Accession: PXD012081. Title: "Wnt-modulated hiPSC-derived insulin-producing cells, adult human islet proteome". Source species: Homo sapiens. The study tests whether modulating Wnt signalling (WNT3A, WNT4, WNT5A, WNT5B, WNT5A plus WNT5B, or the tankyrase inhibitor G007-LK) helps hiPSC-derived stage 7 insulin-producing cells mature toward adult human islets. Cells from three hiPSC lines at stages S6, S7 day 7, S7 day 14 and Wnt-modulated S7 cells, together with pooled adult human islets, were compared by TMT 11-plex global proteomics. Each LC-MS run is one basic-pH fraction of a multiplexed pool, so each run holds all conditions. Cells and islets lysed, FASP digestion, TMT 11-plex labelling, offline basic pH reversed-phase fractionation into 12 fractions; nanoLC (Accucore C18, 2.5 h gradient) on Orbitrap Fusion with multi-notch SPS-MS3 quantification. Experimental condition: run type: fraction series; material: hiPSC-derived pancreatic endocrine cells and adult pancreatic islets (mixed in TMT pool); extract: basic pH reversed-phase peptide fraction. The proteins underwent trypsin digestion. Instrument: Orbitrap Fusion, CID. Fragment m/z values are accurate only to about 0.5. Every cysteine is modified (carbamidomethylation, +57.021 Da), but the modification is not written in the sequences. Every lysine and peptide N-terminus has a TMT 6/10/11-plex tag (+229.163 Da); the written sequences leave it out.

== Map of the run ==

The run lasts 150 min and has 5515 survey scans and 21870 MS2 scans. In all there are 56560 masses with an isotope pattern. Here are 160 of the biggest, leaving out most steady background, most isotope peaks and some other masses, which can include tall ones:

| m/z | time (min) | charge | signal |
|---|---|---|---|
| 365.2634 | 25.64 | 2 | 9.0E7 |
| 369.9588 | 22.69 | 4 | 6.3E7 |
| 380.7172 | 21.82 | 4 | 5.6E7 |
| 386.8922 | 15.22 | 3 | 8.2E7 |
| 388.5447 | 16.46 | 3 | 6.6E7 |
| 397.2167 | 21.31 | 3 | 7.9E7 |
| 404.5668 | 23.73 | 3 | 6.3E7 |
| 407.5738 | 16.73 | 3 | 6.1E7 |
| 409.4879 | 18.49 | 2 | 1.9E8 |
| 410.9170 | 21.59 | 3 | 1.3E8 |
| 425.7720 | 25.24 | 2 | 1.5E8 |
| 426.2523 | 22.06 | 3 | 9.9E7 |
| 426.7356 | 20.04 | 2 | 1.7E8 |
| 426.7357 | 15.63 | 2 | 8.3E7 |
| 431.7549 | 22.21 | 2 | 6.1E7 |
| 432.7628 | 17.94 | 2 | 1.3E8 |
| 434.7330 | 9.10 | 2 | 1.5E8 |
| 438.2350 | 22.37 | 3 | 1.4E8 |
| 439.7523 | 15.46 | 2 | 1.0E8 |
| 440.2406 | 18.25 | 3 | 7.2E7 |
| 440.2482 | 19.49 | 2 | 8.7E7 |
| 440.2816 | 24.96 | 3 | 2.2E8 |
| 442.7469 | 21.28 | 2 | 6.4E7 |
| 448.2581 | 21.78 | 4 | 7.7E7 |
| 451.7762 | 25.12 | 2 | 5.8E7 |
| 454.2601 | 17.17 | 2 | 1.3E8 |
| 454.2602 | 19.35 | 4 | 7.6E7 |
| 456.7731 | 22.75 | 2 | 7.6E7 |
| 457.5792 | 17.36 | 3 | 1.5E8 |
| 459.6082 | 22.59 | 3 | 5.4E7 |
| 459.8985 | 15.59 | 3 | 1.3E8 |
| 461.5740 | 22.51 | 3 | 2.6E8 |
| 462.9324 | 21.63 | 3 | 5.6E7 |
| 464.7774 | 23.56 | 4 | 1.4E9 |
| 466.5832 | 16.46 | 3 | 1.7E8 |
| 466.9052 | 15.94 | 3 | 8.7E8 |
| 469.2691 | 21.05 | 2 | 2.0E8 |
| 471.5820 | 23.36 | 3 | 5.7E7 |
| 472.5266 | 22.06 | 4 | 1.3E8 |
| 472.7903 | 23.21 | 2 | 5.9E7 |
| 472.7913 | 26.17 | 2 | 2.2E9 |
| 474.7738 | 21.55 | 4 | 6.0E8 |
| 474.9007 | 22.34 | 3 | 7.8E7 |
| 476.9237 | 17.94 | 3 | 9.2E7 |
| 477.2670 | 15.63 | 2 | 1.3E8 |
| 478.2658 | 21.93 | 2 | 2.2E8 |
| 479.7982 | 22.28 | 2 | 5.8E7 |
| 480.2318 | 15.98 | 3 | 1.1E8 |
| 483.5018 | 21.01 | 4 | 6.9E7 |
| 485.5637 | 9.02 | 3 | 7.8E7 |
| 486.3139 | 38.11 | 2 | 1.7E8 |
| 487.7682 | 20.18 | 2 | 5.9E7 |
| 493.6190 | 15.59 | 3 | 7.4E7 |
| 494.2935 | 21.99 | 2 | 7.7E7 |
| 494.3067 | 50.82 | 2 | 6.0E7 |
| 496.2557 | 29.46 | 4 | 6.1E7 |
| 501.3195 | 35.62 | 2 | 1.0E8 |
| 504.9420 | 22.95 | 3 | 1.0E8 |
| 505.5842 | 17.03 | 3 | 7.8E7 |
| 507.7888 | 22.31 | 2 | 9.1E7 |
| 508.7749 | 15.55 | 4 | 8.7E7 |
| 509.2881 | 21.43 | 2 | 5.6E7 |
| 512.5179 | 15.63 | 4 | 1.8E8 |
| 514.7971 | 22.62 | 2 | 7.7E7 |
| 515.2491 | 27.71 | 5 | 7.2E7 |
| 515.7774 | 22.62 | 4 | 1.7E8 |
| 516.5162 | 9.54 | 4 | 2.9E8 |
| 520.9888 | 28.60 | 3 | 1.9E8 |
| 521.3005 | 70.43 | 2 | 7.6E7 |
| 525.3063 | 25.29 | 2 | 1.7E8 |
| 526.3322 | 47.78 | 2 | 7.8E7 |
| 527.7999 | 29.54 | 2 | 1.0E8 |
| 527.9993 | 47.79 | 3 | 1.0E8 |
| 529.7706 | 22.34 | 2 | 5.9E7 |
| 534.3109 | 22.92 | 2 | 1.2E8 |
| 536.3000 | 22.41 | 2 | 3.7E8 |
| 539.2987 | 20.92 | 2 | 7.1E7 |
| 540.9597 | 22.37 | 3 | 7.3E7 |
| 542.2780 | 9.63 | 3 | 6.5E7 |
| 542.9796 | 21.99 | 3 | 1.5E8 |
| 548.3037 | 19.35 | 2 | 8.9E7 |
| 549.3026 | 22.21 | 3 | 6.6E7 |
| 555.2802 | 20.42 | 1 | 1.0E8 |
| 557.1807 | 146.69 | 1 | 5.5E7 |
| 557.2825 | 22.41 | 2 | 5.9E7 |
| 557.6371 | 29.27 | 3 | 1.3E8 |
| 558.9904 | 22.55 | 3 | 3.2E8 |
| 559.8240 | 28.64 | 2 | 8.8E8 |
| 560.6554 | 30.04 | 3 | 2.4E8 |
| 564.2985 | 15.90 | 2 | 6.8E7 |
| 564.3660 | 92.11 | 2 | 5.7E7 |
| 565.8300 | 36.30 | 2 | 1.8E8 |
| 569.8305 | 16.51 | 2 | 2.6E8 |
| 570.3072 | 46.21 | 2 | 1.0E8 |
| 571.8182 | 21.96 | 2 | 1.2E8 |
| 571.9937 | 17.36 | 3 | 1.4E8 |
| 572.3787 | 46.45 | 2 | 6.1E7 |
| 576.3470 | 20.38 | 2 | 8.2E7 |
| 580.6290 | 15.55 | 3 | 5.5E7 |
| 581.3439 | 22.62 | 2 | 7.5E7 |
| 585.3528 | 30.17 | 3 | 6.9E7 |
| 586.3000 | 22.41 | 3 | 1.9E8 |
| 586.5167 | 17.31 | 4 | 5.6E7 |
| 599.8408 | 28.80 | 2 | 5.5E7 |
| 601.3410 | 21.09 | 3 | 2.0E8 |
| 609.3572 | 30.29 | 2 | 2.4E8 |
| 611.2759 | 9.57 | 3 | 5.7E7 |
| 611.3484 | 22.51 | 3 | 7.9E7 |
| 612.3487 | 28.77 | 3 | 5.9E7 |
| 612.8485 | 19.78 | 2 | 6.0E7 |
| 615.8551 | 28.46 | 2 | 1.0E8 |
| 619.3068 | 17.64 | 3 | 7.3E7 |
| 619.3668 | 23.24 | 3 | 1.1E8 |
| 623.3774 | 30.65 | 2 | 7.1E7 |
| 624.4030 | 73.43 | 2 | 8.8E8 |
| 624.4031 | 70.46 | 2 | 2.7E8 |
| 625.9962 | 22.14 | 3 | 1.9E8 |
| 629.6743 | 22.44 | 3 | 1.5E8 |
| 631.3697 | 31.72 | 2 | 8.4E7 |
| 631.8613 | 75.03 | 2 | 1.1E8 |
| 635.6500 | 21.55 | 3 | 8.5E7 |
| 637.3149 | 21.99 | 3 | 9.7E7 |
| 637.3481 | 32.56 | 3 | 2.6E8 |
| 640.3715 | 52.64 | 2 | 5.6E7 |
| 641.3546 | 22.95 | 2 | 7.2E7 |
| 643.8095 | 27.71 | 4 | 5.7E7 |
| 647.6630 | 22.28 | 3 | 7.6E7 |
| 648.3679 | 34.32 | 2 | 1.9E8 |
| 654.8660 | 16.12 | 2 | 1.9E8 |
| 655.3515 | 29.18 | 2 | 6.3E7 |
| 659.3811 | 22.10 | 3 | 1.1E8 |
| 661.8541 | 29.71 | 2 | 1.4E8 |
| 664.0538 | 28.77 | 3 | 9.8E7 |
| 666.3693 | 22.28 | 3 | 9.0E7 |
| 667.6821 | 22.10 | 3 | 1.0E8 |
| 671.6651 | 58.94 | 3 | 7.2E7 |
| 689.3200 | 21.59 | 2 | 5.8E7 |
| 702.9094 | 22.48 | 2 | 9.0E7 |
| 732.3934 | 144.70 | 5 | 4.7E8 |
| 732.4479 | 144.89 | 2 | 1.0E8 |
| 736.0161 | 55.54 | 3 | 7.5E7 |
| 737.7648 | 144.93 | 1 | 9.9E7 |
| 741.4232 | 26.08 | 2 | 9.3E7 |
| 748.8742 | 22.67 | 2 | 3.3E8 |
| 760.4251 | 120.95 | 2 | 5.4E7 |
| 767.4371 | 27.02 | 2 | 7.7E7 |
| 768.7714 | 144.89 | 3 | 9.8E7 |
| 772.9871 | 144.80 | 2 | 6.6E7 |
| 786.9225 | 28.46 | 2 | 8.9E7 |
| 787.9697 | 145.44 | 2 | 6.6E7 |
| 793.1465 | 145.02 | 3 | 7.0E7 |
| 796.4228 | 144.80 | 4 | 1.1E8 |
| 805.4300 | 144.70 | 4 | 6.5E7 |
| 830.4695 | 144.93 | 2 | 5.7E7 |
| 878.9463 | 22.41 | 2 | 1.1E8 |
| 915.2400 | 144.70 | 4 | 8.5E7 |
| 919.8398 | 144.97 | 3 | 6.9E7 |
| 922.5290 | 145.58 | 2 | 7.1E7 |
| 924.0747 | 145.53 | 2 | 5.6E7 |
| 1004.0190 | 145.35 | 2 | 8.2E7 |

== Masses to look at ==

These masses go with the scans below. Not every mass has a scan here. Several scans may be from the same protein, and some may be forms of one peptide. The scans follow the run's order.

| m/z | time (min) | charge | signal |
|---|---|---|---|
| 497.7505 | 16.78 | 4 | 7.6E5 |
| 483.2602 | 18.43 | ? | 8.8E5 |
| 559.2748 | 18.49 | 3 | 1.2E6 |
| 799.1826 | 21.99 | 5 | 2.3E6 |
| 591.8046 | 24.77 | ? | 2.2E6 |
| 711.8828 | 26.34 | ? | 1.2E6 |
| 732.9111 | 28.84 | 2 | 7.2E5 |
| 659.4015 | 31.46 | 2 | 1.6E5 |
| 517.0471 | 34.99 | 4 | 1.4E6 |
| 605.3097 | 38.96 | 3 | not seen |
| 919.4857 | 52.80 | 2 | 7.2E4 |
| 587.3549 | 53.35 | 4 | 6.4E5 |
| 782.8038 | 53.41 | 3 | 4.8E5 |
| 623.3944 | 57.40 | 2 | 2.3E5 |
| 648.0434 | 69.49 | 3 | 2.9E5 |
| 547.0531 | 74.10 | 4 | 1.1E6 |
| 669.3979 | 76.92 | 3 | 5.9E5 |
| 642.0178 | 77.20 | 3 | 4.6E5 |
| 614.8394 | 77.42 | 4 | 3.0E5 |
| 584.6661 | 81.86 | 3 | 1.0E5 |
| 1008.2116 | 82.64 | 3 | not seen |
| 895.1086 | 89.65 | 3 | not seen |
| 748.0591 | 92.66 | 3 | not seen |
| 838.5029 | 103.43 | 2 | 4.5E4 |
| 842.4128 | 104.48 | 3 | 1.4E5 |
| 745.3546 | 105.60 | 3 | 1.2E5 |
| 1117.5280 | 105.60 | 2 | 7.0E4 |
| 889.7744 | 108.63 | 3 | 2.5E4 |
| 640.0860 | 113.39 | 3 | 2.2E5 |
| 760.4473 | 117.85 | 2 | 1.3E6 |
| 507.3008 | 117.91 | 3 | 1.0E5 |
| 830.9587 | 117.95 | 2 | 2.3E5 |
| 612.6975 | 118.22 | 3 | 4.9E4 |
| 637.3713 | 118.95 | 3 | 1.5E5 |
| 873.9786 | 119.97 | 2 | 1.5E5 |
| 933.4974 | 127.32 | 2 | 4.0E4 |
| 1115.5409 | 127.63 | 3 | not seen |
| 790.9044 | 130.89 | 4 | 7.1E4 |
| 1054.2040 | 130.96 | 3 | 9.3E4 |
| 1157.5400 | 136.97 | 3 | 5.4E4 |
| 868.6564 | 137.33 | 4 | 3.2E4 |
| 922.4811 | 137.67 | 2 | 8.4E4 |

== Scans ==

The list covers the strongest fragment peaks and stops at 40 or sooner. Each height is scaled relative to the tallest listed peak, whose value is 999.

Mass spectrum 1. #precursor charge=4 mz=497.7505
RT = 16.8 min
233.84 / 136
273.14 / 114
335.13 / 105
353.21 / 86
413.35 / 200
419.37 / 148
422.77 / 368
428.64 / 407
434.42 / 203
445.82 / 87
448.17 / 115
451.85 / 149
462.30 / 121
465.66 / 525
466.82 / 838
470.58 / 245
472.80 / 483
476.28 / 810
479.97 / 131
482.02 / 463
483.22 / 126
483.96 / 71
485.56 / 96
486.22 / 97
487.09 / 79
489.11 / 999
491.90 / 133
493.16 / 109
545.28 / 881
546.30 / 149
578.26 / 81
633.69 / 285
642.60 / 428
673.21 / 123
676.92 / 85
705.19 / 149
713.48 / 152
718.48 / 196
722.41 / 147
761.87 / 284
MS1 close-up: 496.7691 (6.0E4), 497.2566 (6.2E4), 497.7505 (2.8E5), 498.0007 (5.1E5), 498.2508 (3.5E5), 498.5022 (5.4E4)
Ranked matches:
1) VHSGERPYQCPICR: 0.99
Protein: Zinc finger protein 524 (ZNF524, Q96C55)
Peak labels:
233.84	b2^2
335.13	y2
353.21	y5^2
428.64	b9^3
448.17	y3
482.02	b10^3
545.28	y4
546.30	y4 13C
578.26	b8^2
642.60	b9^2
705.19	y5
713.48	b10-18^2
718.48	y11^2
722.41	b10^2
761.87	y12^2 or b11-18^2

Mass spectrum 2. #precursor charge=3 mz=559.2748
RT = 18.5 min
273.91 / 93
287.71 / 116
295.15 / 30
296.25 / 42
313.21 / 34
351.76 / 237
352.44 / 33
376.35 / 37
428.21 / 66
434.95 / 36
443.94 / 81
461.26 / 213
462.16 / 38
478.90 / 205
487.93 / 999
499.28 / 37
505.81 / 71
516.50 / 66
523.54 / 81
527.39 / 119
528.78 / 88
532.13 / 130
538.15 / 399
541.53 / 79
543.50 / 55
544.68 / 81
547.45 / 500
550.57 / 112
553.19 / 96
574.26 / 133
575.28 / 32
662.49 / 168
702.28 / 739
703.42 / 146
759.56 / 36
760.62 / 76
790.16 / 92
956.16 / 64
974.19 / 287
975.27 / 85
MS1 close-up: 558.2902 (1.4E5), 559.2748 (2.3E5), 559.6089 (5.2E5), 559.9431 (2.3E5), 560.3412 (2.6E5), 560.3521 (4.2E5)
Ranked matches:
1) ACLQPSQDPQM(ox)R: 0.99
Protein: Dynein axonemal assembly factor 5 (DNAAF5, Q86Y56)
Peak labels:
287.71	b3^2
351.76	b4^2
443.94	b6^2
461.26	b2
462.16	b2 13C
478.90	y8-18^2
487.93	y8^2
547.45	y4
553.19	p-18^3
574.26	b3
575.28	b3 13C
662.49	y5
702.28	b4
703.42	b4 13C
790.16	y6
974.19	y8
975.27	y8 13C

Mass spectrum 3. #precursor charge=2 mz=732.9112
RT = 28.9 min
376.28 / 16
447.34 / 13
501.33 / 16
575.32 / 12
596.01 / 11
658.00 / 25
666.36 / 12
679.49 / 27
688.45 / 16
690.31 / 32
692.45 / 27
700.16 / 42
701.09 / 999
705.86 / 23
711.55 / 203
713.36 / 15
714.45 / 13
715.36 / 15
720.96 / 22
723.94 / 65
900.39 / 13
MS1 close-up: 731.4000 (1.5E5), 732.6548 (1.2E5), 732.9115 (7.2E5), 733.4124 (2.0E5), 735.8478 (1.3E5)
Ranked matches:
1) AAEM(ox)ELQAK: 0.90
Protein: Homeobox protein TGIF1 (TGIF1, Q15583)
Peak labels:
376.28	y1
447.34	y2
501.33	b3
723.94	p-18^2

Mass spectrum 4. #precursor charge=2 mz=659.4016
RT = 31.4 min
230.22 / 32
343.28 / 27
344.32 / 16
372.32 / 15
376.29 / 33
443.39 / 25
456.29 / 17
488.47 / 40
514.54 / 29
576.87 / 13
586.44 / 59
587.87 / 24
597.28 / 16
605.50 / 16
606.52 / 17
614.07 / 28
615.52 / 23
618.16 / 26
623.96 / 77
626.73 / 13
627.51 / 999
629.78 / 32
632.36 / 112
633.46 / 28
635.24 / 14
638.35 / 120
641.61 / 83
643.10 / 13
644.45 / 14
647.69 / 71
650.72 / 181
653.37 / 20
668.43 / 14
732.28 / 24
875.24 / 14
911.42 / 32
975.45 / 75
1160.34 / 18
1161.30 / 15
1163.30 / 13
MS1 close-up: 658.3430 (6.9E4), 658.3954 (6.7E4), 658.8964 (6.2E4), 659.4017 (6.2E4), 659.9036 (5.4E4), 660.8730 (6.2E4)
Ranked matches:
1) AAAAM(ox)APIK: 0.90
Protein: Peroxiredoxin-5, mitochondrial (PRDX5, P30044)
Peak labels:
376.29	y1
443.39	b3
514.54	b4
586.44	y3
650.72	p-18^2
732.28	b6

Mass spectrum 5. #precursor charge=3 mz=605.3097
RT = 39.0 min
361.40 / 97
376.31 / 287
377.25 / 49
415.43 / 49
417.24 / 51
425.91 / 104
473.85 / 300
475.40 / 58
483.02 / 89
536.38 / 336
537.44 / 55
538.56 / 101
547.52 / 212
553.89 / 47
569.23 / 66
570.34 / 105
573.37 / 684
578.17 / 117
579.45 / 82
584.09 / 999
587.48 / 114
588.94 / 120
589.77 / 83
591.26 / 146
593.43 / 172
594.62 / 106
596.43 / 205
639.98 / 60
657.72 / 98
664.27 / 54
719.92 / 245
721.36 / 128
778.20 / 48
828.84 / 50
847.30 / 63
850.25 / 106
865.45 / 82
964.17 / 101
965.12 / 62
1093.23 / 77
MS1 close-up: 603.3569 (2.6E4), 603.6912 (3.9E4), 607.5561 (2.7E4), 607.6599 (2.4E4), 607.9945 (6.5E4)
Ranked matches:
1) AGFN(deam)GTSVEGQCK: 0.90
Protein: Mitogen-activated protein kinase kinase kinase 4 (MAP3K4, Q9Y6R4)
Peak labels:
361.40	y4^2
376.31	y1
377.25	y1 13C
425.91	y5^2
473.85	b8-18^2
475.40	y6^2
483.02	b8^2
536.38	y2
537.44	y2 13C
547.52	b9^2
569.23	y8^2
588.94	y9-18^2
639.98	b11^2
664.27	y3
719.92	b12^2 or y11-18^2
721.36	y4
778.20	b6
847.30	b7-18
850.25	y5
865.45	b7

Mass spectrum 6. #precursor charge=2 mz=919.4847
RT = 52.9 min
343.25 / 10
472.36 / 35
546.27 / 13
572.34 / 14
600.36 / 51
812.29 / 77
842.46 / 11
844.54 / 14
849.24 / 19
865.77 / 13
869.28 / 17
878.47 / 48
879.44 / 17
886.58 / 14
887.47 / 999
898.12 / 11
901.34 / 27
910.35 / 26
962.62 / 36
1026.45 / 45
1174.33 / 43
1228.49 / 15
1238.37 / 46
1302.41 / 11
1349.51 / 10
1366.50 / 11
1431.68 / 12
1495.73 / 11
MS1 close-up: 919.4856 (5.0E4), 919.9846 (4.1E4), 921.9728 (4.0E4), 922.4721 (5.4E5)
Ranked matches:
1) LEQPDLSSEM(ox)SK: 0.90
Protein: General transcription factor 3C polypeptide 2 (GTF3C2, Q8WUA4)
Peak labels:
472.36	b2
600.36	b3
812.29	b5
910.35	p-18^2
1026.45	y7
1228.49	b9
1238.37	y9

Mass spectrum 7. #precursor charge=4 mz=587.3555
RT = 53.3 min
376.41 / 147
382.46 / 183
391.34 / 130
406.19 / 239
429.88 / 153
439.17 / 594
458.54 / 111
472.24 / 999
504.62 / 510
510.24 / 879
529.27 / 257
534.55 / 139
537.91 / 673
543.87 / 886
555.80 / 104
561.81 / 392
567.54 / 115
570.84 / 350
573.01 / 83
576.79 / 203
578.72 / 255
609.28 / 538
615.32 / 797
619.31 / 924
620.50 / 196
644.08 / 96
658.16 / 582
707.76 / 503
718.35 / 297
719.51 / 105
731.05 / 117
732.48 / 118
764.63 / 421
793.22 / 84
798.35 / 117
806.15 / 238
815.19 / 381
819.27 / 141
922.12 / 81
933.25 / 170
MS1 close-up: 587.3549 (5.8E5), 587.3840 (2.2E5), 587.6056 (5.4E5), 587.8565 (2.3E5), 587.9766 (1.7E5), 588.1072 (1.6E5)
Ranked matches:
1) KKAEAVVNTVDISER: 0.99
Protein: pre-rRNA 2'-O-ribose RNA methyltransferase FTSJ3 (FTSJ3, Q8IY81)
Peak labels:
391.34	y3
472.24	b7^3
510.24	b8^3
543.87	b9^3
573.01	b4^2
615.32	b11^3
619.31	y5
620.50	y5 13C
658.16	b6^2
707.76	b7^2
718.35	y6
719.51	y6 13C
764.63	b8^2
806.15	b9-18^2
815.19	b9^2
819.27	y7
922.12	b11^2

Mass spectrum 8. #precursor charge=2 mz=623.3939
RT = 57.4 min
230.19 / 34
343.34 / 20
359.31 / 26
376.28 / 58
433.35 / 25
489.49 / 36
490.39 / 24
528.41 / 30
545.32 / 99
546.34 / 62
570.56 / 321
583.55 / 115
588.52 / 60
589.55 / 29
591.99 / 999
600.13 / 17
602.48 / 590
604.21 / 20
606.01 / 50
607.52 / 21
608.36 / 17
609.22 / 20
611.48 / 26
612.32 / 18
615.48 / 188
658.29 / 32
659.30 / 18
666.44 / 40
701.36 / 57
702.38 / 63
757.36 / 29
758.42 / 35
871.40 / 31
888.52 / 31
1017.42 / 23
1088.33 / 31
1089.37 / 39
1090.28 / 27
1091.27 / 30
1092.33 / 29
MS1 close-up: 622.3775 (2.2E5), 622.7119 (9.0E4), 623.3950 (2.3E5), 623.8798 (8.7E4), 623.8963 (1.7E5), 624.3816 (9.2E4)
Ranked matches:
1) EADIVIK: 0.90
Protein: RNA polymerase II-associated protein 3 (RPAP3, Q9H6T3)
Peak labels:
376.28	y1
489.49	y2
545.32	b3
570.56	y3-18
588.52	y3
589.55	y3 13C
658.29	b4
659.30	b4 13C
757.36	b5

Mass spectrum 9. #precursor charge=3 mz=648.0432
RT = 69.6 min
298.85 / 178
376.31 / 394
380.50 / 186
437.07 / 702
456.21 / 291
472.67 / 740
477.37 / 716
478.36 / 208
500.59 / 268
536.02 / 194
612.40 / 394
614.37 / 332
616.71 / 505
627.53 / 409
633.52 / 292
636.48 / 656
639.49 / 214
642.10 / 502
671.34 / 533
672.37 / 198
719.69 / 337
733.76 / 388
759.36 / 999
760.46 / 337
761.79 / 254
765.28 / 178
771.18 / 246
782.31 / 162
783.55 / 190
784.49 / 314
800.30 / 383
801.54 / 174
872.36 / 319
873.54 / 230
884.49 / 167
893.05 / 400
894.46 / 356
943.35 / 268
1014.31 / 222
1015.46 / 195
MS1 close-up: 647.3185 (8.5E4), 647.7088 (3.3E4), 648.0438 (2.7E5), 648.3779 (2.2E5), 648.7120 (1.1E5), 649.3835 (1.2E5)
Ranked matches:
1) ATPLFIAAQEGHTK: 0.99
Protein: Ankyrin repeat and SOCS box protein 3 (ASB3, Q9Y575)
Peak labels:
376.31	y1
472.67	b7^2
477.37	y2
478.36	y2 13C
500.59	y7^2
536.02	y8^2
612.40	b4
614.37	y3
627.53	b10-18^2
636.48	b10^2
642.10	p-18^3
671.34	y4
672.37	y4 13C
733.76	b12^2
759.36	b5
760.46	b5 13C
771.18	y12^2
782.31	y5-18
800.30	y5
872.36	b6
873.54	b6 13C
943.35	b7

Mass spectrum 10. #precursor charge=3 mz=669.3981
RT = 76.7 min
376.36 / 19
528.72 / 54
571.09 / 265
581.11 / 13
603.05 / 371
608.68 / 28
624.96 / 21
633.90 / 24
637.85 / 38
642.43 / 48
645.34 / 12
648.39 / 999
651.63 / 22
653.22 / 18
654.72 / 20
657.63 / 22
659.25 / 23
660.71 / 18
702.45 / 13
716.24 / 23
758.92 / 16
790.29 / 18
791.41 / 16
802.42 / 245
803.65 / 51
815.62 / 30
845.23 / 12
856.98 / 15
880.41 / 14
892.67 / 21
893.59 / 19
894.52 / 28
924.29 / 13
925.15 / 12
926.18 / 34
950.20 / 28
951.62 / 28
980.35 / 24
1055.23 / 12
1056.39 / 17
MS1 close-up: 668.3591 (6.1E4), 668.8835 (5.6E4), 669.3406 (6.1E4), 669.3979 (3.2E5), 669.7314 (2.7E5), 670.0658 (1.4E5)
Ranked matches:
1) M(ox)LIEKDPSLEK: 0.95
Protein: Periphilin-1 (PPHLN1, Q8NEY8)
Peak labels:
603.05	b6^2
637.85	y7^2
642.43	b7-18^2
651.63	b7^2
802.42	y5
815.62	y10^2

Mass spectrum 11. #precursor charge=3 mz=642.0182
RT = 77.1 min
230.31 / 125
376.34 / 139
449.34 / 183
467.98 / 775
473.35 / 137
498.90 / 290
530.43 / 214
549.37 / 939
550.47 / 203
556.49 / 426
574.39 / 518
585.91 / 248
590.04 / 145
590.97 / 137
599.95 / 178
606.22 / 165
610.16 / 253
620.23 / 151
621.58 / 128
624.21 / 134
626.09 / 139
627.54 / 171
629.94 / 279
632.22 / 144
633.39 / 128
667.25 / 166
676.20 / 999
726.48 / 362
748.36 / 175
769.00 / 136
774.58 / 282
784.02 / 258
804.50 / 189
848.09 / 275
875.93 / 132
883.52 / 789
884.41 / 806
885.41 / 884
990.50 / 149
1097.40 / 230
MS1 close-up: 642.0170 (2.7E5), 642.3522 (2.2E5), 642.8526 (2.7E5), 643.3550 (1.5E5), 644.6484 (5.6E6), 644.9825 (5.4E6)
Ranked matches: not identified

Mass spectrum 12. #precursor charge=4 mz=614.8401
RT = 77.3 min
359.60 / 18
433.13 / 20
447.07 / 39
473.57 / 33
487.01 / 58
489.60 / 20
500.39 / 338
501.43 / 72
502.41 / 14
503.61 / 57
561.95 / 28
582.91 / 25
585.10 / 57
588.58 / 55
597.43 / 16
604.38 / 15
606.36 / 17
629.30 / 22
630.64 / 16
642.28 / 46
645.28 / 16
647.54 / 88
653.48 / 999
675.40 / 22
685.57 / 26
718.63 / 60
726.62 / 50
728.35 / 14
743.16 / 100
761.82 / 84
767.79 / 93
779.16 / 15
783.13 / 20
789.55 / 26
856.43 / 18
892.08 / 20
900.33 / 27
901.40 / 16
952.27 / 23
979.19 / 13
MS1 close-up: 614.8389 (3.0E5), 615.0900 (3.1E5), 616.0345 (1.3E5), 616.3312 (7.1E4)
Ranked matches:
1) RPYVFIYNSDKDPVER: 0.99
Protein: Kinesin-like protein KIF1B (KIF1B, O60333)
Peak labels:
487.01	y6^2
500.39	y4
501.43	y4 13C
629.30	b3-17
653.48	b12^3
726.62	y10^2
743.16	b10^2
761.82	b15^3
783.13	y11^2

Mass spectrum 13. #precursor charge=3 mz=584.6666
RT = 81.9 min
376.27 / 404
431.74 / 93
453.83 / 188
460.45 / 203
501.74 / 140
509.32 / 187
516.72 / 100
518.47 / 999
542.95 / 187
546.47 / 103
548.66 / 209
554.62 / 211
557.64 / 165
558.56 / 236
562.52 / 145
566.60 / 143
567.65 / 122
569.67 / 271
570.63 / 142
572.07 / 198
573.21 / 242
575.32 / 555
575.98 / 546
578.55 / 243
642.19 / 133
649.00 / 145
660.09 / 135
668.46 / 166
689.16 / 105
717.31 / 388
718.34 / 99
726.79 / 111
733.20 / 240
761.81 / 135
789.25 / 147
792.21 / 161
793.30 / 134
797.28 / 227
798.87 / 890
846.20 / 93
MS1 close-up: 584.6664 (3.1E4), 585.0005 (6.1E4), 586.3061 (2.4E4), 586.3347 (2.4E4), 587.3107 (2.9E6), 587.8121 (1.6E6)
Ranked matches:
1) GPFADENFKLR: 0.98
Protein: Peptidyl-prolyl cis-trans isomerase H (PPIH, O43447)
Peak labels:
453.83	y5^2
518.47	y6^2
575.98	y7^2
717.31	b5
718.34	b5 13C
733.20	b9^2 or y10^2

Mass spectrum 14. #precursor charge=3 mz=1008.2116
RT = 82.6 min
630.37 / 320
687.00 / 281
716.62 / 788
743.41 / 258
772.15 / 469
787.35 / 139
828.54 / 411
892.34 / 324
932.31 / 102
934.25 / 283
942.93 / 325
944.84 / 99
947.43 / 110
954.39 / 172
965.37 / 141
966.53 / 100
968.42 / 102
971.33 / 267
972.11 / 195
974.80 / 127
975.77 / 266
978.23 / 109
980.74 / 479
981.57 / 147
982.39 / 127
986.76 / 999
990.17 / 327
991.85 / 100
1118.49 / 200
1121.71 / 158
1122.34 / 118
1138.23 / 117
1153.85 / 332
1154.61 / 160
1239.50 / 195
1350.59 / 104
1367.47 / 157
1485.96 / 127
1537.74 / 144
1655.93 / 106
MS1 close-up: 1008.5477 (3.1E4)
Ranked matches:
1) KSSPGTQDLLGIQTGM(ox)M(ox)APENK: 0.99
Protein: Centrosomal protein of 170 kDa (CEP170, Q5SW79)
Peak labels:
630.37	b8^2
687.00	b9^2
716.62	y4
743.41	b3-18 or b10^2
772.15	b11^2
787.35	y5
828.54	b12^2
892.34	b13^2
934.25	y6 or b14-18^2
942.93	b14^2
971.33	b15^2
1118.49	b17^2
1138.23	y8
1153.85	b18^2
1239.50	y9
1350.59	y10-17
1367.47	y10
1485.96	b10
1537.74	y12
1655.93	b12

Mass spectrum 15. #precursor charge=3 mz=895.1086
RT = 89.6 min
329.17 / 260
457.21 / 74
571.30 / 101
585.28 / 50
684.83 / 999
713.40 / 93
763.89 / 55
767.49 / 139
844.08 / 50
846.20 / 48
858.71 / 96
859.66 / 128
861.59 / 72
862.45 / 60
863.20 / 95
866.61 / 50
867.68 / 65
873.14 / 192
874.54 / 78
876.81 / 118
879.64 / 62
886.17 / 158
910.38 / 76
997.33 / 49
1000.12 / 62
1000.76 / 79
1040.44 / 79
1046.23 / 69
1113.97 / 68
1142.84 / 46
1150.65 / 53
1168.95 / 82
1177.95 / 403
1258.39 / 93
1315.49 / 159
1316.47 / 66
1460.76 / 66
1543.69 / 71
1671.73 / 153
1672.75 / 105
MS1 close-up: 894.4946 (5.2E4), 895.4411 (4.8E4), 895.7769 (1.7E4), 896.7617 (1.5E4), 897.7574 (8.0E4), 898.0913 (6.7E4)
Ranked matches:
1) DLLLPESCTGPPQGQM(ox)EGAGAPGR: 0.99
Protein: Retinoic acid-induced protein 1 (RAI1, Q7Z5J4)
Peak labels:
329.17	y3
457.21	y5
571.30	b3
585.28	y7
684.83	y14^2
713.40	y15^2
763.89	y16^2
844.08	y17^2
910.38	b6
997.33	b7
1000.76	y20^2
1046.23	y11
1142.84	b20^2
1168.95	b21-18^2
1177.95	b21^2
1258.39	b9
1315.49	b10
1316.47	b10 13C

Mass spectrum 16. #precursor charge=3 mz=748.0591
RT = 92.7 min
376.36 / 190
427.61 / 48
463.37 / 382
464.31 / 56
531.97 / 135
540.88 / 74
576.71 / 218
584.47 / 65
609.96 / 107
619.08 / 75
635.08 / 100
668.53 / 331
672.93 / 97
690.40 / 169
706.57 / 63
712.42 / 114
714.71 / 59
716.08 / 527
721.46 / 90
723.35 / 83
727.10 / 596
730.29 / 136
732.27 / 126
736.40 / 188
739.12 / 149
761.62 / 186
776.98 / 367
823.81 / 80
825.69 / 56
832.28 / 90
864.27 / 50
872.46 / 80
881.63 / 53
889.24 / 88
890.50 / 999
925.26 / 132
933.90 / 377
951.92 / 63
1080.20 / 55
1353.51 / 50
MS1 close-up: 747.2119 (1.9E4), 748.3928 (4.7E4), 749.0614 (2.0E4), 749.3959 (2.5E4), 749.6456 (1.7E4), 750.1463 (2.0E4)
Ranked matches:
1) DTEAGETFSSVQANLSK: 0.99
Protein: Replication factor C subunit 1 (RFC1, P35251)
Peak labels:
376.36	y1
463.37	y2
464.31	y2 13C
531.97	b8-18^2
540.88	b8^2
576.71	y3
584.47	b9^2
619.08	b10-18^2
668.53	b11-18^2
690.40	y4
732.27	b12-18^2
761.62	y5
776.98	b13^2
832.28	b6
872.46	y6-17
881.63	b15-18^2
890.50	b15^2
925.26	b16-18^2
933.90	b16^2
1353.51	b11

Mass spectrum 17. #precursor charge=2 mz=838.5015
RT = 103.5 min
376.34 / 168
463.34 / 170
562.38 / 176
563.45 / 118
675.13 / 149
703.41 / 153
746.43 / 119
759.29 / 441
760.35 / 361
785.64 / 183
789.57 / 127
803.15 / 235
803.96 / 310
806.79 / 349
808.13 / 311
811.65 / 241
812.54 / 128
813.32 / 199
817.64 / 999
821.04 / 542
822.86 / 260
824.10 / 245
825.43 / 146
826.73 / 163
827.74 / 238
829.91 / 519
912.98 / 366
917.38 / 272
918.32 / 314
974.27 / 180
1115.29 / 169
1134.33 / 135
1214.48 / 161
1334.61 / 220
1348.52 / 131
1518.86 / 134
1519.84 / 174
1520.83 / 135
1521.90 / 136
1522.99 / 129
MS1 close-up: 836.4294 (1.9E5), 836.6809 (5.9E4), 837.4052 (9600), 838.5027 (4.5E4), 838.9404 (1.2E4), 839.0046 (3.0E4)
Ranked matches:
1) LSLTDNQIVSK: 0.99
Protein: Lysine-specific demethylase 3A (KDM3A, Q9Y4C1)
Peak labels:
376.34	y1
463.34	y2
562.38	y3
759.29	b5
829.91	p-18^2
917.38	y6

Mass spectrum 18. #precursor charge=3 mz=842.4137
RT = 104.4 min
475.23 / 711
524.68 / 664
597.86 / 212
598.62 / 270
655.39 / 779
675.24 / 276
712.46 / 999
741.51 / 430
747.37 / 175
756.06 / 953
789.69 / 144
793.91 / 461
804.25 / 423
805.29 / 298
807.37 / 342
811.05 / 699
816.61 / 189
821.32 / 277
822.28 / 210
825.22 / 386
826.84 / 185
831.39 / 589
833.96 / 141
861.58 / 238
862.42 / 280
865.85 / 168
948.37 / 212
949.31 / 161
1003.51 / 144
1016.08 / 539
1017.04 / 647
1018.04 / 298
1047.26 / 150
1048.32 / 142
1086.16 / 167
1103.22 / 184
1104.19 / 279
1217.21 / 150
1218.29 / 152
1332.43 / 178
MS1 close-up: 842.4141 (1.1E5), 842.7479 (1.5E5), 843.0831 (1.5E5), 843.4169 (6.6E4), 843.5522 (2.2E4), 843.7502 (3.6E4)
Ranked matches:
1) RSSFLQVFNNSPDESSYYR: 0.90
Protein: Protein transport protein Sec23A (SEC23A, Q15436)
Peak labels:
524.68	b7^2
597.86	b8^2
675.24	y5
789.69	y13^2
804.25	y6
861.58	b13^2
948.37	b6
949.31	b6 13C
1016.08	y8
1103.22	y9
1217.21	y10

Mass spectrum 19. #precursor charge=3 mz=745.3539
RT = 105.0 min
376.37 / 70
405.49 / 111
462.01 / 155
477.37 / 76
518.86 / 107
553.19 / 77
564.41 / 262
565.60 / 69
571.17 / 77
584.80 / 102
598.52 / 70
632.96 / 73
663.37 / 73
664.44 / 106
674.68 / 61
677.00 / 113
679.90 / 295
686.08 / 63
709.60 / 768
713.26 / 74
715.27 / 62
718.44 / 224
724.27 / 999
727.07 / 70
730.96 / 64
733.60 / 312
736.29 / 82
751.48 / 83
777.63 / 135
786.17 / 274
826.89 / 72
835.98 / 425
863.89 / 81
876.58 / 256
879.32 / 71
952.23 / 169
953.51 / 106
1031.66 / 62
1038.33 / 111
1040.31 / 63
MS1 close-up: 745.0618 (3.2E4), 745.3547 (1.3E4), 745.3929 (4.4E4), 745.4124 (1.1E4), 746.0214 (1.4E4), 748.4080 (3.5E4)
Ranked matches:
1) FQEELPM(ox)YSLSSSDEAR: 0.90
Protein: Ubiquitin-conjugating enzyme E2 variant 3 (UEVLD, Q8IX04)
Peak labels:
376.37	y7^2
477.37	a2
664.44	y6
677.00	b9-18^2
679.90	y12^2
686.08	b9^2
733.60	b10-18^2
736.29	y13^2
751.48	y7
786.17	b11^2
876.58	b5

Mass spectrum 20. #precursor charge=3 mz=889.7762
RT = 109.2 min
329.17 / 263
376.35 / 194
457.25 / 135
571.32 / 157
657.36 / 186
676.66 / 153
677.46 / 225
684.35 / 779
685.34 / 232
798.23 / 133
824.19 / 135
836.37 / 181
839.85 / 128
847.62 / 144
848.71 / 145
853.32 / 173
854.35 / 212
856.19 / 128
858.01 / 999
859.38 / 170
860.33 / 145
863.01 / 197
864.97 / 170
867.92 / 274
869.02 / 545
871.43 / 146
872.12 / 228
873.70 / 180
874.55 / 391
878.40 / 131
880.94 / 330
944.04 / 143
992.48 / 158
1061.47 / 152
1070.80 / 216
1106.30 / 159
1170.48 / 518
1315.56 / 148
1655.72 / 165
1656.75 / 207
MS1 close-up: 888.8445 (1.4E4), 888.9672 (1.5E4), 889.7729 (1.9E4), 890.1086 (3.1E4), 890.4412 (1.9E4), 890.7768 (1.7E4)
Compared with scan 15, the neutral mass is about 16.00 Da lighter. The peaks in common include that scan's b3, b10, y3 and y5. Moved by the same mass, divided by the ion's charge: that scan's y14^2 to 676.66, y17^2 to 836.37, y20^2 to 992.48.
Ranked matches:
1) DLLLPESCTGPPQGQMEGAGAPGR: 0.90
Protein: Retinoic acid-induced protein 1 (RAI1, Q7Z5J4)
Peak labels:
329.17	y3
457.25	y5
571.32	b3
676.66	y14^2
684.35	b4
685.34	b4 13C
836.37	y17^2
944.04	y19^2
992.48	y20^2
1061.47	b18-18^2
1070.80	b18^2
1106.30	b19^2
1170.48	b21^2
1315.56	b10

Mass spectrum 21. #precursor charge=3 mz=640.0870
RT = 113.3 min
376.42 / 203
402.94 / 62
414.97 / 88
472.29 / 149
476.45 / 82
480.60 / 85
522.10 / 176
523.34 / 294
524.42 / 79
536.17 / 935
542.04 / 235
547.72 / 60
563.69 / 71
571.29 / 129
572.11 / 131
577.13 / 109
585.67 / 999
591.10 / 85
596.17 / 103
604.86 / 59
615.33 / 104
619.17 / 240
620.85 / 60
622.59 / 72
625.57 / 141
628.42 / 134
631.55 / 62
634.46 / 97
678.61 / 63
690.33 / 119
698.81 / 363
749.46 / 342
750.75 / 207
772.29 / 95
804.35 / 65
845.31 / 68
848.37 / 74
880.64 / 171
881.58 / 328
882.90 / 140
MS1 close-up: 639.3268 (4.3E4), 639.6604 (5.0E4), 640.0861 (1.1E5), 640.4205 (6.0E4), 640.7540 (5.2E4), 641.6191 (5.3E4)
Ranked matches:
1) KLQNQVLLFK: 0.99
Protein: Vacuolar protein sorting-associated protein 8 homolog (VPS8, Q8N3P4)
Peak labels:
376.42	y1
414.97	b3^2
523.34	y2
524.42	y2 13C
536.17	b5^2
585.67	b6^2
634.46	p-18^3
698.81	b8^2
749.46	y4
772.29	b9^2

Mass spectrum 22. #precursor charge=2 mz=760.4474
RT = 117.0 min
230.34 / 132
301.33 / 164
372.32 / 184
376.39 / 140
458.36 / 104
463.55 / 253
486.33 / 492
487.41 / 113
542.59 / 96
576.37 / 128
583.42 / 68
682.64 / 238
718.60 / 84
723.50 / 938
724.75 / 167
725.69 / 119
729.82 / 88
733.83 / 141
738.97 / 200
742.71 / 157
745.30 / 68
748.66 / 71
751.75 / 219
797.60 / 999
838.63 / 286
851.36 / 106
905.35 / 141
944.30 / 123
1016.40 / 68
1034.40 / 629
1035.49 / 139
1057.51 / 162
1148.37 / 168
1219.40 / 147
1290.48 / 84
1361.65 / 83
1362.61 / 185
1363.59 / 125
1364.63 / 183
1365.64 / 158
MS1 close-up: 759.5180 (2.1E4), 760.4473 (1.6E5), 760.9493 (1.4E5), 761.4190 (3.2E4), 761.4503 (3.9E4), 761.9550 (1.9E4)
Ranked matches:
1) AANPVDFLSK: 0.99
Protein: pre-rRNA 2'-O-ribose RNA methyltransferase FTSJ3 (FTSJ3, Q8IY81)
Peak labels:
301.33	b1
372.32	b2
376.39	y1
458.36	a3
463.55	y2
486.33	b3
487.41	b3 13C
576.37	y3
583.42	b4
682.64	b5
723.50	y4
751.75	p-18^2
797.60	b6
838.63	y5
1016.40	y7-18
1034.40	y7
1035.49	y7 13C
1057.51	b8

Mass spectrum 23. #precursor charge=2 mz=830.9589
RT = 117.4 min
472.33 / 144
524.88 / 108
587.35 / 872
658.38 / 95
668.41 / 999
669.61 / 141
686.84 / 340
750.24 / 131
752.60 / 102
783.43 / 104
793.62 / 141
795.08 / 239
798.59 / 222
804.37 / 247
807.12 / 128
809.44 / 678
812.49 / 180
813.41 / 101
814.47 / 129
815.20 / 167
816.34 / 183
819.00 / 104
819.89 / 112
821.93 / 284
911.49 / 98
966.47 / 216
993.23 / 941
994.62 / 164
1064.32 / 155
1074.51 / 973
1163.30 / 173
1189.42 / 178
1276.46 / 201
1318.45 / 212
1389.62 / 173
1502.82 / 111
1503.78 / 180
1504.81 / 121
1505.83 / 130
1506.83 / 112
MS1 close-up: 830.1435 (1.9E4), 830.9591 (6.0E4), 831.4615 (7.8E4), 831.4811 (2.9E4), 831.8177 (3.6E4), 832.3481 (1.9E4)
Ranked matches:
1) LEDYQDAVIIPR: 0.99
Protein: Endoribonuclease Dicer (DICER1, Q9UPY3)
Peak labels:
472.33	b2
587.35	b3
668.41	y6
750.24	b4
783.43	y7
821.93	p-18^2
911.49	y8
993.23	b6
1064.32	b7
1074.51	y9
1163.30	b8
1189.42	y10
1276.46	b9
1318.45	y11
1389.62	b10

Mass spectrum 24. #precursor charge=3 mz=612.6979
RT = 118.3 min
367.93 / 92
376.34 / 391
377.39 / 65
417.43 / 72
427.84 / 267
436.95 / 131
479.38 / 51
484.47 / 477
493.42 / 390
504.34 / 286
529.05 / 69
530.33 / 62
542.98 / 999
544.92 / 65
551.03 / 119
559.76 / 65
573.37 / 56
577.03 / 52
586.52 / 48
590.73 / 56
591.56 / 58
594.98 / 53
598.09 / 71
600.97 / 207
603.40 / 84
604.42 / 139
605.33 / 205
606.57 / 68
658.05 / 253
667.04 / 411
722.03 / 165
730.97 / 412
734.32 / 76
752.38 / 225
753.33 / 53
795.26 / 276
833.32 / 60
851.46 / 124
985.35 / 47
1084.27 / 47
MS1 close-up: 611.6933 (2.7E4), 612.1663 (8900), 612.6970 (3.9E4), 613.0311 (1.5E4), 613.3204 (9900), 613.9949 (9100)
Ranked matches:
1) SHAVFTIVFTQK: 0.99
Protein: Kinesin-like protein KIF1B (KIF1B, O60333)
Peak labels:
376.34	y1
377.39	y1 13C
427.84	b6-18^2
436.95	b6^2
484.47	b7-18^2
493.42	b7^2
504.34	y2
542.98	b8^2
605.33	y3
658.05	b10-18^2
667.04	b10^2
722.03	b11-18^2
730.97	b11^2
734.32	y4-18
752.38	y4
851.46	y5

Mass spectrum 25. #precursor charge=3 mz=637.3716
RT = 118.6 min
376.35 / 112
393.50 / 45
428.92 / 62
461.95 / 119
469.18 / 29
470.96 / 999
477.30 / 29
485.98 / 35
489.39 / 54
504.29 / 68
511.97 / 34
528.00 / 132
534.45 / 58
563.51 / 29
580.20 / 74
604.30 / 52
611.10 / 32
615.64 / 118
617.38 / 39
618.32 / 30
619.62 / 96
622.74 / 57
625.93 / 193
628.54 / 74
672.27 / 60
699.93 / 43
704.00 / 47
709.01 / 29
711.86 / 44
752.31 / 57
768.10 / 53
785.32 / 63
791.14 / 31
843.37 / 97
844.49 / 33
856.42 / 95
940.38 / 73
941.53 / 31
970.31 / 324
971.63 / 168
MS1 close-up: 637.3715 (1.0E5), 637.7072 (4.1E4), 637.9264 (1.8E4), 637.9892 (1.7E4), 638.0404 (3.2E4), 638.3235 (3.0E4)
Ranked matches:
1) AELEIANPPELQK: 0.99
Protein: Lysine-specific demethylase 3A (KDM3A, Q9Y4C1)
Peak labels:
376.35	y1
461.95	y6-18^2
470.96	y6^2
504.29	y2
528.00	y7^2
563.51	y8^2
617.38	y3
619.62	y9^2
672.27	b4
785.32	b5
843.37	y5
844.49	y5 13C
856.42	b6
940.38	y6
941.53	y6 13C
970.31	b7

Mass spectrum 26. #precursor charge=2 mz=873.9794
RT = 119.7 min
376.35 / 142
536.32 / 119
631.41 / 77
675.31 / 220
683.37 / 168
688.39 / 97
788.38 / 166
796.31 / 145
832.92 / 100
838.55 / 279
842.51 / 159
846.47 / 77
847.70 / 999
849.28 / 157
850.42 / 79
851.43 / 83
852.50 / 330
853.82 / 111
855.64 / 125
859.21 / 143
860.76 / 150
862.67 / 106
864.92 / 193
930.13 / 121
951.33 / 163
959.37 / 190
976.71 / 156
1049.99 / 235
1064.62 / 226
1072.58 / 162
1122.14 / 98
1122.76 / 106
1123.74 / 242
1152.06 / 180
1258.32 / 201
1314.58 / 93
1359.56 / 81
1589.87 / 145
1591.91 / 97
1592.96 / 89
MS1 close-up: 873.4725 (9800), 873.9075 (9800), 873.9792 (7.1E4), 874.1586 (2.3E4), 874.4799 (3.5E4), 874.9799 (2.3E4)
Ranked matches:
1) SATGEIYLFCK: 0.99
Protein: Phospholipid-transporting ATPase IH (ATP11A, P98196)
Peak labels:
376.35	y1
536.32	y2
675.31	b5
683.37	y3
788.38	b6
796.31	y4
864.92	p-18^2
951.33	b7
959.37	y5
1064.62	b8
1072.58	y6
1359.56	y9

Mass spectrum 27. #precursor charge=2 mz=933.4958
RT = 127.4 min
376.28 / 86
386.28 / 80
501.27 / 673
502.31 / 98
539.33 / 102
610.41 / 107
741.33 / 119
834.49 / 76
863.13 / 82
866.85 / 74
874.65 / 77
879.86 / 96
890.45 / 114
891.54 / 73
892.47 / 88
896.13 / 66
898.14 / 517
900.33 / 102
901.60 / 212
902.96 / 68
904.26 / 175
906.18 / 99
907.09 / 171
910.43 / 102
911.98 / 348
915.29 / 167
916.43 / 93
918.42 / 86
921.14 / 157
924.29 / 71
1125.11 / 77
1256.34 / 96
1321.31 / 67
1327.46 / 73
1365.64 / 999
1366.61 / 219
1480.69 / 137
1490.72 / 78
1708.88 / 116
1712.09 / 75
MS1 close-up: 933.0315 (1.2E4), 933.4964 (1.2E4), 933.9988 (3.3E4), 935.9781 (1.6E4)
Ranked matches:
1) GVN(deam)SFQVYMAYK: 0.95
Protein: Dihydropyrimidinase-related protein 1 (CRMP1, Q14194)
Peak labels:
376.28	y1
386.28	b2
501.27	b3
502.31	b3 13C
539.33	y2
610.41	y3
741.33	y4
904.26	y5
924.29	p-18^2
1327.46	b10
1365.64	y9
1366.61	y9 13C
1480.69	y10
1490.72	b11

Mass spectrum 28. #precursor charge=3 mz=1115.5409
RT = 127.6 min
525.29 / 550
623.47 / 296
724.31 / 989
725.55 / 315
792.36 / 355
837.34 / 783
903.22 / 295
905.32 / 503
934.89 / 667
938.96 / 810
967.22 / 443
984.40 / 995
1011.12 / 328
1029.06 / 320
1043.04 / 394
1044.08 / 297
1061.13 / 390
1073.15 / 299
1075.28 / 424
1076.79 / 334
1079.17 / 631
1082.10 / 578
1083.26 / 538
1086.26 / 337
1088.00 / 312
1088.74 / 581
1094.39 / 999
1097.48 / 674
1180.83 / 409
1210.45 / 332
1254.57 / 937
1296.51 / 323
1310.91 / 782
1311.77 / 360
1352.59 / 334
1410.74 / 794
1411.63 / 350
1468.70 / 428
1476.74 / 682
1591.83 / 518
Ranked matches:
1) HSAPGLLSM(ox)ANSGPSTN(deam)GCQFFITCSK: 0.60
2) HSAP(ox)GLLSMANSGPSTN(deam)GCQFFITCSK: 0.35
Too few site-determining ions to place the modification firmly.
Protein: Peptidyl-prolyl cis-trans isomerase H (PPIH, O43447)
Peak labels, assuming the first:
525.29	b3
623.47	y3
724.31	y4
792.36	b6
837.34	y5
905.32	b7
934.89	b17^2
938.96	y14^2
967.22	y15^2
984.40	y6
1011.12	y16^2
1180.83	b21^2
1210.45	b10
1254.57	b22^2
1310.91	b23^2
1410.74	y24^2
1468.70	b13
1476.74	y10
1591.83	y11

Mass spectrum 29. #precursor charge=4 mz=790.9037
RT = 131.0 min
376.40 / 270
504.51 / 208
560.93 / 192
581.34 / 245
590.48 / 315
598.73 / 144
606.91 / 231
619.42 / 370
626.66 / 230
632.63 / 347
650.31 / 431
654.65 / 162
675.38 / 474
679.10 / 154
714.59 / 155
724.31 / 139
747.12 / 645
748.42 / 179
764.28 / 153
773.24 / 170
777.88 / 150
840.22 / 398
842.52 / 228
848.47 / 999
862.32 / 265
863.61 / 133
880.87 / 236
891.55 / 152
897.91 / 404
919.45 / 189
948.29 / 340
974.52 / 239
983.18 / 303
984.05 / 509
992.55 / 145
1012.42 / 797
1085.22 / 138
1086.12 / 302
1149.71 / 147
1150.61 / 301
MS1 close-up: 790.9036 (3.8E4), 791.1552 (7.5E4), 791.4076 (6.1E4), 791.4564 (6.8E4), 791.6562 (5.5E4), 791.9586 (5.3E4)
Ranked matches:
1) KWTGTQFGQWDTAGFENEDQK: 0.99
Protein: Lysine-rich nucleolar protein 1 (KNOP1, Q1ED39)
Peak labels:
376.40	y1
504.51	y2
581.34	b6^2
619.42	y3
654.65	b7^2
747.12	b9^2
748.42	y4
840.22	b10^2
862.32	y5
897.91	b11^2
948.29	b12^2
974.52	y6-17 or b13-18^2
1012.42	b14^2

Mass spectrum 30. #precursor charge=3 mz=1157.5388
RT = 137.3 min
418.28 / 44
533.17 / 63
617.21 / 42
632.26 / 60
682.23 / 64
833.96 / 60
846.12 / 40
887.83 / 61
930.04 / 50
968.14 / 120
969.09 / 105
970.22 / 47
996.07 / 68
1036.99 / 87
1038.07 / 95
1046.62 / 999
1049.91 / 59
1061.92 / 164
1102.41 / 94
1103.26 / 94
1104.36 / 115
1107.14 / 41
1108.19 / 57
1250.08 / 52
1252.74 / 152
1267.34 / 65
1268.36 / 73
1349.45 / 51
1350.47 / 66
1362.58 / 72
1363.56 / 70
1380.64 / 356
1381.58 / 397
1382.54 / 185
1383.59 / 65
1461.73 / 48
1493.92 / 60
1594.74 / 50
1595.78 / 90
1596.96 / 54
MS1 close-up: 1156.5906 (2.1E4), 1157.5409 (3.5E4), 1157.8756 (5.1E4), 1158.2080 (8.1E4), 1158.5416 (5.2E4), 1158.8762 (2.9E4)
Ranked matches:
1) YALDEM(ox)PTTLPQGTINMNQCTDVVDGEGR: 0.90
Protein: Myosin phosphatase Rho-interacting protein (MPRIP, Q6WCQ1)
Peak labels:
418.28	y4
533.17	y5
632.26	y6
930.04	b15-18^2
996.07	b16^2
1036.99	y19-18^2
1061.92	b17^2
1102.41	y20^2
1349.45	y12
1380.64	b10
1381.58	y25-18^2 or y25-17^2
1594.74	y14

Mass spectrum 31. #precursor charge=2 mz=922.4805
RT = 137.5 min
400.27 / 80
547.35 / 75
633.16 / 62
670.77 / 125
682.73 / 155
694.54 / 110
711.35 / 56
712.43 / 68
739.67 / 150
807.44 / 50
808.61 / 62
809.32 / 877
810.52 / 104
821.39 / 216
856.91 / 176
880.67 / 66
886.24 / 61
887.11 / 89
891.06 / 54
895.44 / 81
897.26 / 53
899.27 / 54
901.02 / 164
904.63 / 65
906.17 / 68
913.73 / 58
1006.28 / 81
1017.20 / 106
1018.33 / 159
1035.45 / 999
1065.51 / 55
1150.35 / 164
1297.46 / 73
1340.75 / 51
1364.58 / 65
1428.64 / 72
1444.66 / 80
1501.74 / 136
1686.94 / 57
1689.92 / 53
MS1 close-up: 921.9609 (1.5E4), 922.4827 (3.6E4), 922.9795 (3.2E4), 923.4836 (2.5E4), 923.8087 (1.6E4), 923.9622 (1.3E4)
Ranked matches:
1) IGFFN(deam)QQYAEQLR: 0.99
Protein: ATP-binding cassette sub-family F member 1 (ABCF1, Q8NE71)
Peak labels:
400.27	b2
547.35	b3
694.54	b4
809.32	b5
1018.33	y8-17
1035.45	y8
1065.51	b7
1150.35	y9
1297.46	y10
1428.64	b10
1444.66	y11
1501.74	y12

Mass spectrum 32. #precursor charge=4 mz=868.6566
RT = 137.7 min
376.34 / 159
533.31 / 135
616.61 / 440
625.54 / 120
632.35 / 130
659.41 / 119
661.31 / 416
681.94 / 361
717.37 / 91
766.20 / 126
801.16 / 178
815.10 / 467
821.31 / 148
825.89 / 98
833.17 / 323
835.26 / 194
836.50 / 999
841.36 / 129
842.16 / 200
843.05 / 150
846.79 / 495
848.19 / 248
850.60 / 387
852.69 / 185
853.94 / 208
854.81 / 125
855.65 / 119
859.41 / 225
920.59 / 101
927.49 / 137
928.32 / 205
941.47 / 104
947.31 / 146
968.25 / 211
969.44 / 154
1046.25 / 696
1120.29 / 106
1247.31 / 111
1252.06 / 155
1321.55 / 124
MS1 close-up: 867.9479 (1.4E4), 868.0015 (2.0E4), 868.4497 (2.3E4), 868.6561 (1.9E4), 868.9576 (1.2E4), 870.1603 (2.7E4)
Ranked matches:
1) YALDEM(ox)PTTLPQGTINMNQCTDVVDGEGR with an M+1 precursor: 0.50
2) YALDEM(ox)PTTLPQGTIN(deam)MNQCTDVVDGEGR: 0.10
3) YALDEMPTTLPQGTINM(ox)NQCTDVVDGEGR with an M+1 precursor: 0.10
4) YALDEM(ox)PTTLPQGTINMN(deam)QCTDVVDGEGR: 0.10
Protein: Myosin phosphatase Rho-interacting protein (MPRIP, Q6WCQ1)
Peak labels, assuming the first:
533.31	y5 or b7^2
632.35	y6
821.31	b5
947.31	y9
968.25	b6
969.44	b6 13C
1046.25	y19^2
1252.06	y23^2

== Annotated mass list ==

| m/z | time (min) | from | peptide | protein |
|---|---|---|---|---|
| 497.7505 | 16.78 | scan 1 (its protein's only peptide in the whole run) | VHSGERPYQCPICR | ZNF524 (rests on one peptide) |
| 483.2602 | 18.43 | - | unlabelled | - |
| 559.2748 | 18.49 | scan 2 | ACLQPSQDPQM(ox)R | DNAAF5 |
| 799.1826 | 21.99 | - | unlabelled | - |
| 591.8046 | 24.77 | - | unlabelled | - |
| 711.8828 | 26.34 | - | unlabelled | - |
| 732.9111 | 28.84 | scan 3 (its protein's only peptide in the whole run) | AAEM(ox)ELQAK | TGIF1 (rests on one peptide) |
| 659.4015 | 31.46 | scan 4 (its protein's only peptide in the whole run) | AAAAM(ox)APIK | PRDX5 (rests on one peptide) |
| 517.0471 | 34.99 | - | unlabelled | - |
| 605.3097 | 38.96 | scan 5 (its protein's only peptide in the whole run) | AGFN(deam)GTSVEGQCK | MAP3K4 (rests on one peptide) |
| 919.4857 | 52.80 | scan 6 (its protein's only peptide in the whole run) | LEQPDLSSEM(ox)SK | GTF3C2 (rests on one peptide) |
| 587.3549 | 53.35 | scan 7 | KKAEAVVNTVDISER | FTSJ3 |
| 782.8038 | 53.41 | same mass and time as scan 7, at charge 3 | KKAEAVVNTVDISER | FTSJ3 |
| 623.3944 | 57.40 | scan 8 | EADIVIK | RPAP3 |
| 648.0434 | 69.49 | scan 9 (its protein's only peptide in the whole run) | ATPLFIAAQEGHTK | ASB3 (rests on one peptide) |
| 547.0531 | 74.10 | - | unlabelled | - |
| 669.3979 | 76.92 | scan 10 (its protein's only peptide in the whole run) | M(ox)LIEKDPSLEK | PPHLN1 (rests on one peptide) |
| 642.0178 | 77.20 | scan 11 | unlabelled | - |
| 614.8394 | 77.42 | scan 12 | RPYVFIYNSDKDPVER | KIF1B |
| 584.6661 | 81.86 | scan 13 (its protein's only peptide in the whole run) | GPFADENFKLR | PPIH (rests on one peptide) |
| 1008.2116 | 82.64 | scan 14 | KSSPGTQDLLGIQTGM(ox)M(ox)APENK | CEP170 |
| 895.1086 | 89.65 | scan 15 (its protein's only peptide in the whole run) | DLLLPESCTGPPQGQM(ox)EGAGAPGR | RAI1 (rests on one peptide) |
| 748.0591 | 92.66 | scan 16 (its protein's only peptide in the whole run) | DTEAGETFSSVQANLSK | RFC1 (rests on one peptide) |
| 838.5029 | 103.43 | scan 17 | LSLTDNQIVSK | KDM3A |
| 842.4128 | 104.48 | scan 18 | RSSFLQVFNNSPDESSYYR | SEC23A |
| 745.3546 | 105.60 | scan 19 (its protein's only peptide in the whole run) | FQEELPM(ox)YSLSSSDEAR | UEVLD (rests on one peptide) |
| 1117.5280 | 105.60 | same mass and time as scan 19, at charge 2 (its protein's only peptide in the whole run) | FQEELPM(ox)YSLSSSDEAR | UEVLD (rests on one peptide) |
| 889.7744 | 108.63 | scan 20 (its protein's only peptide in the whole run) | DLLLPESCTGPPQGQMEGAGAPGR | RAI1 (rests on one peptide) |
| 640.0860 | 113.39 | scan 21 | KLQNQVLLFK | VPS8 |
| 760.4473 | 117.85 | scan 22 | AANPVDFLSK | FTSJ3 |
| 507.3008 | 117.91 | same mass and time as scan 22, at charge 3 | AANPVDFLSK | FTSJ3 |
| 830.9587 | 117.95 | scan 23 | LEDYQDAVIIPR | DICER1 |
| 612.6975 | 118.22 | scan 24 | SHAVFTIVFTQK | KIF1B |
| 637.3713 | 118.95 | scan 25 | AELEIANPPELQK | KDM3A |
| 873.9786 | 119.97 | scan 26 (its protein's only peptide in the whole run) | SATGEIYLFCK | ATP11A (rests on one peptide) |
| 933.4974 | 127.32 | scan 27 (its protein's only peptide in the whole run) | GVN(deam)SFQVYMAYK | CRMP1 (rests on one peptide) |
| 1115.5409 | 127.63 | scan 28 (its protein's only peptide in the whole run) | HSAPGLLSM(ox)ANSGPSTN(deam)GCQFFITCSK (site uncertain) | PPIH (rests on one peptide) |
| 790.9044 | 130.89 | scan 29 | KWTGTQFGQWDTAGFENEDQK | KNOP1 |
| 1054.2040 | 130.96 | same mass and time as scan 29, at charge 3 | KWTGTQFGQWDTAGFENEDQK | KNOP1 |
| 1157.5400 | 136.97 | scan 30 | YALDEM(ox)PTTLPQGTINMNQCTDVVDGEGR | MPRIP |
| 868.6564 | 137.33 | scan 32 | YALDEM(ox)PTTLPQGTINMNQCTDVVDGEGR with an M+1 precursor (modification uncertain) | MPRIP |
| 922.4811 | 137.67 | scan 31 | IGFFN(deam)QQYAEQLR | ABCF1 |

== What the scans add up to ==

- Scans 7 and 22: 2 peptides of pre-rRNA 2'-O-ribose RNA methyltransferase FTSJ3 (FTSJ3, Q8IY81). These scans cover residues 260-269 and 762-776 of its 847 residues.
- Scans 12 and 24: 2 peptides of Kinesin-like protein KIF1B (KIF1B, O60333). These scans cover residues 217-228 and 1727-1742 of its 1816 residues.
- Scans 13 and 28: 2 peptides of Peptidyl-prolyl cis-trans isomerase H (PPIH, O43447). These scans cover residues 93-130 of its 177 residues.
- Scans 17 and 25: 2 peptides of Lysine-specific demethylase 3A (KDM3A, Q9Y4C1). These scans cover residues 158-168 and 426-438 of its 1321 residues.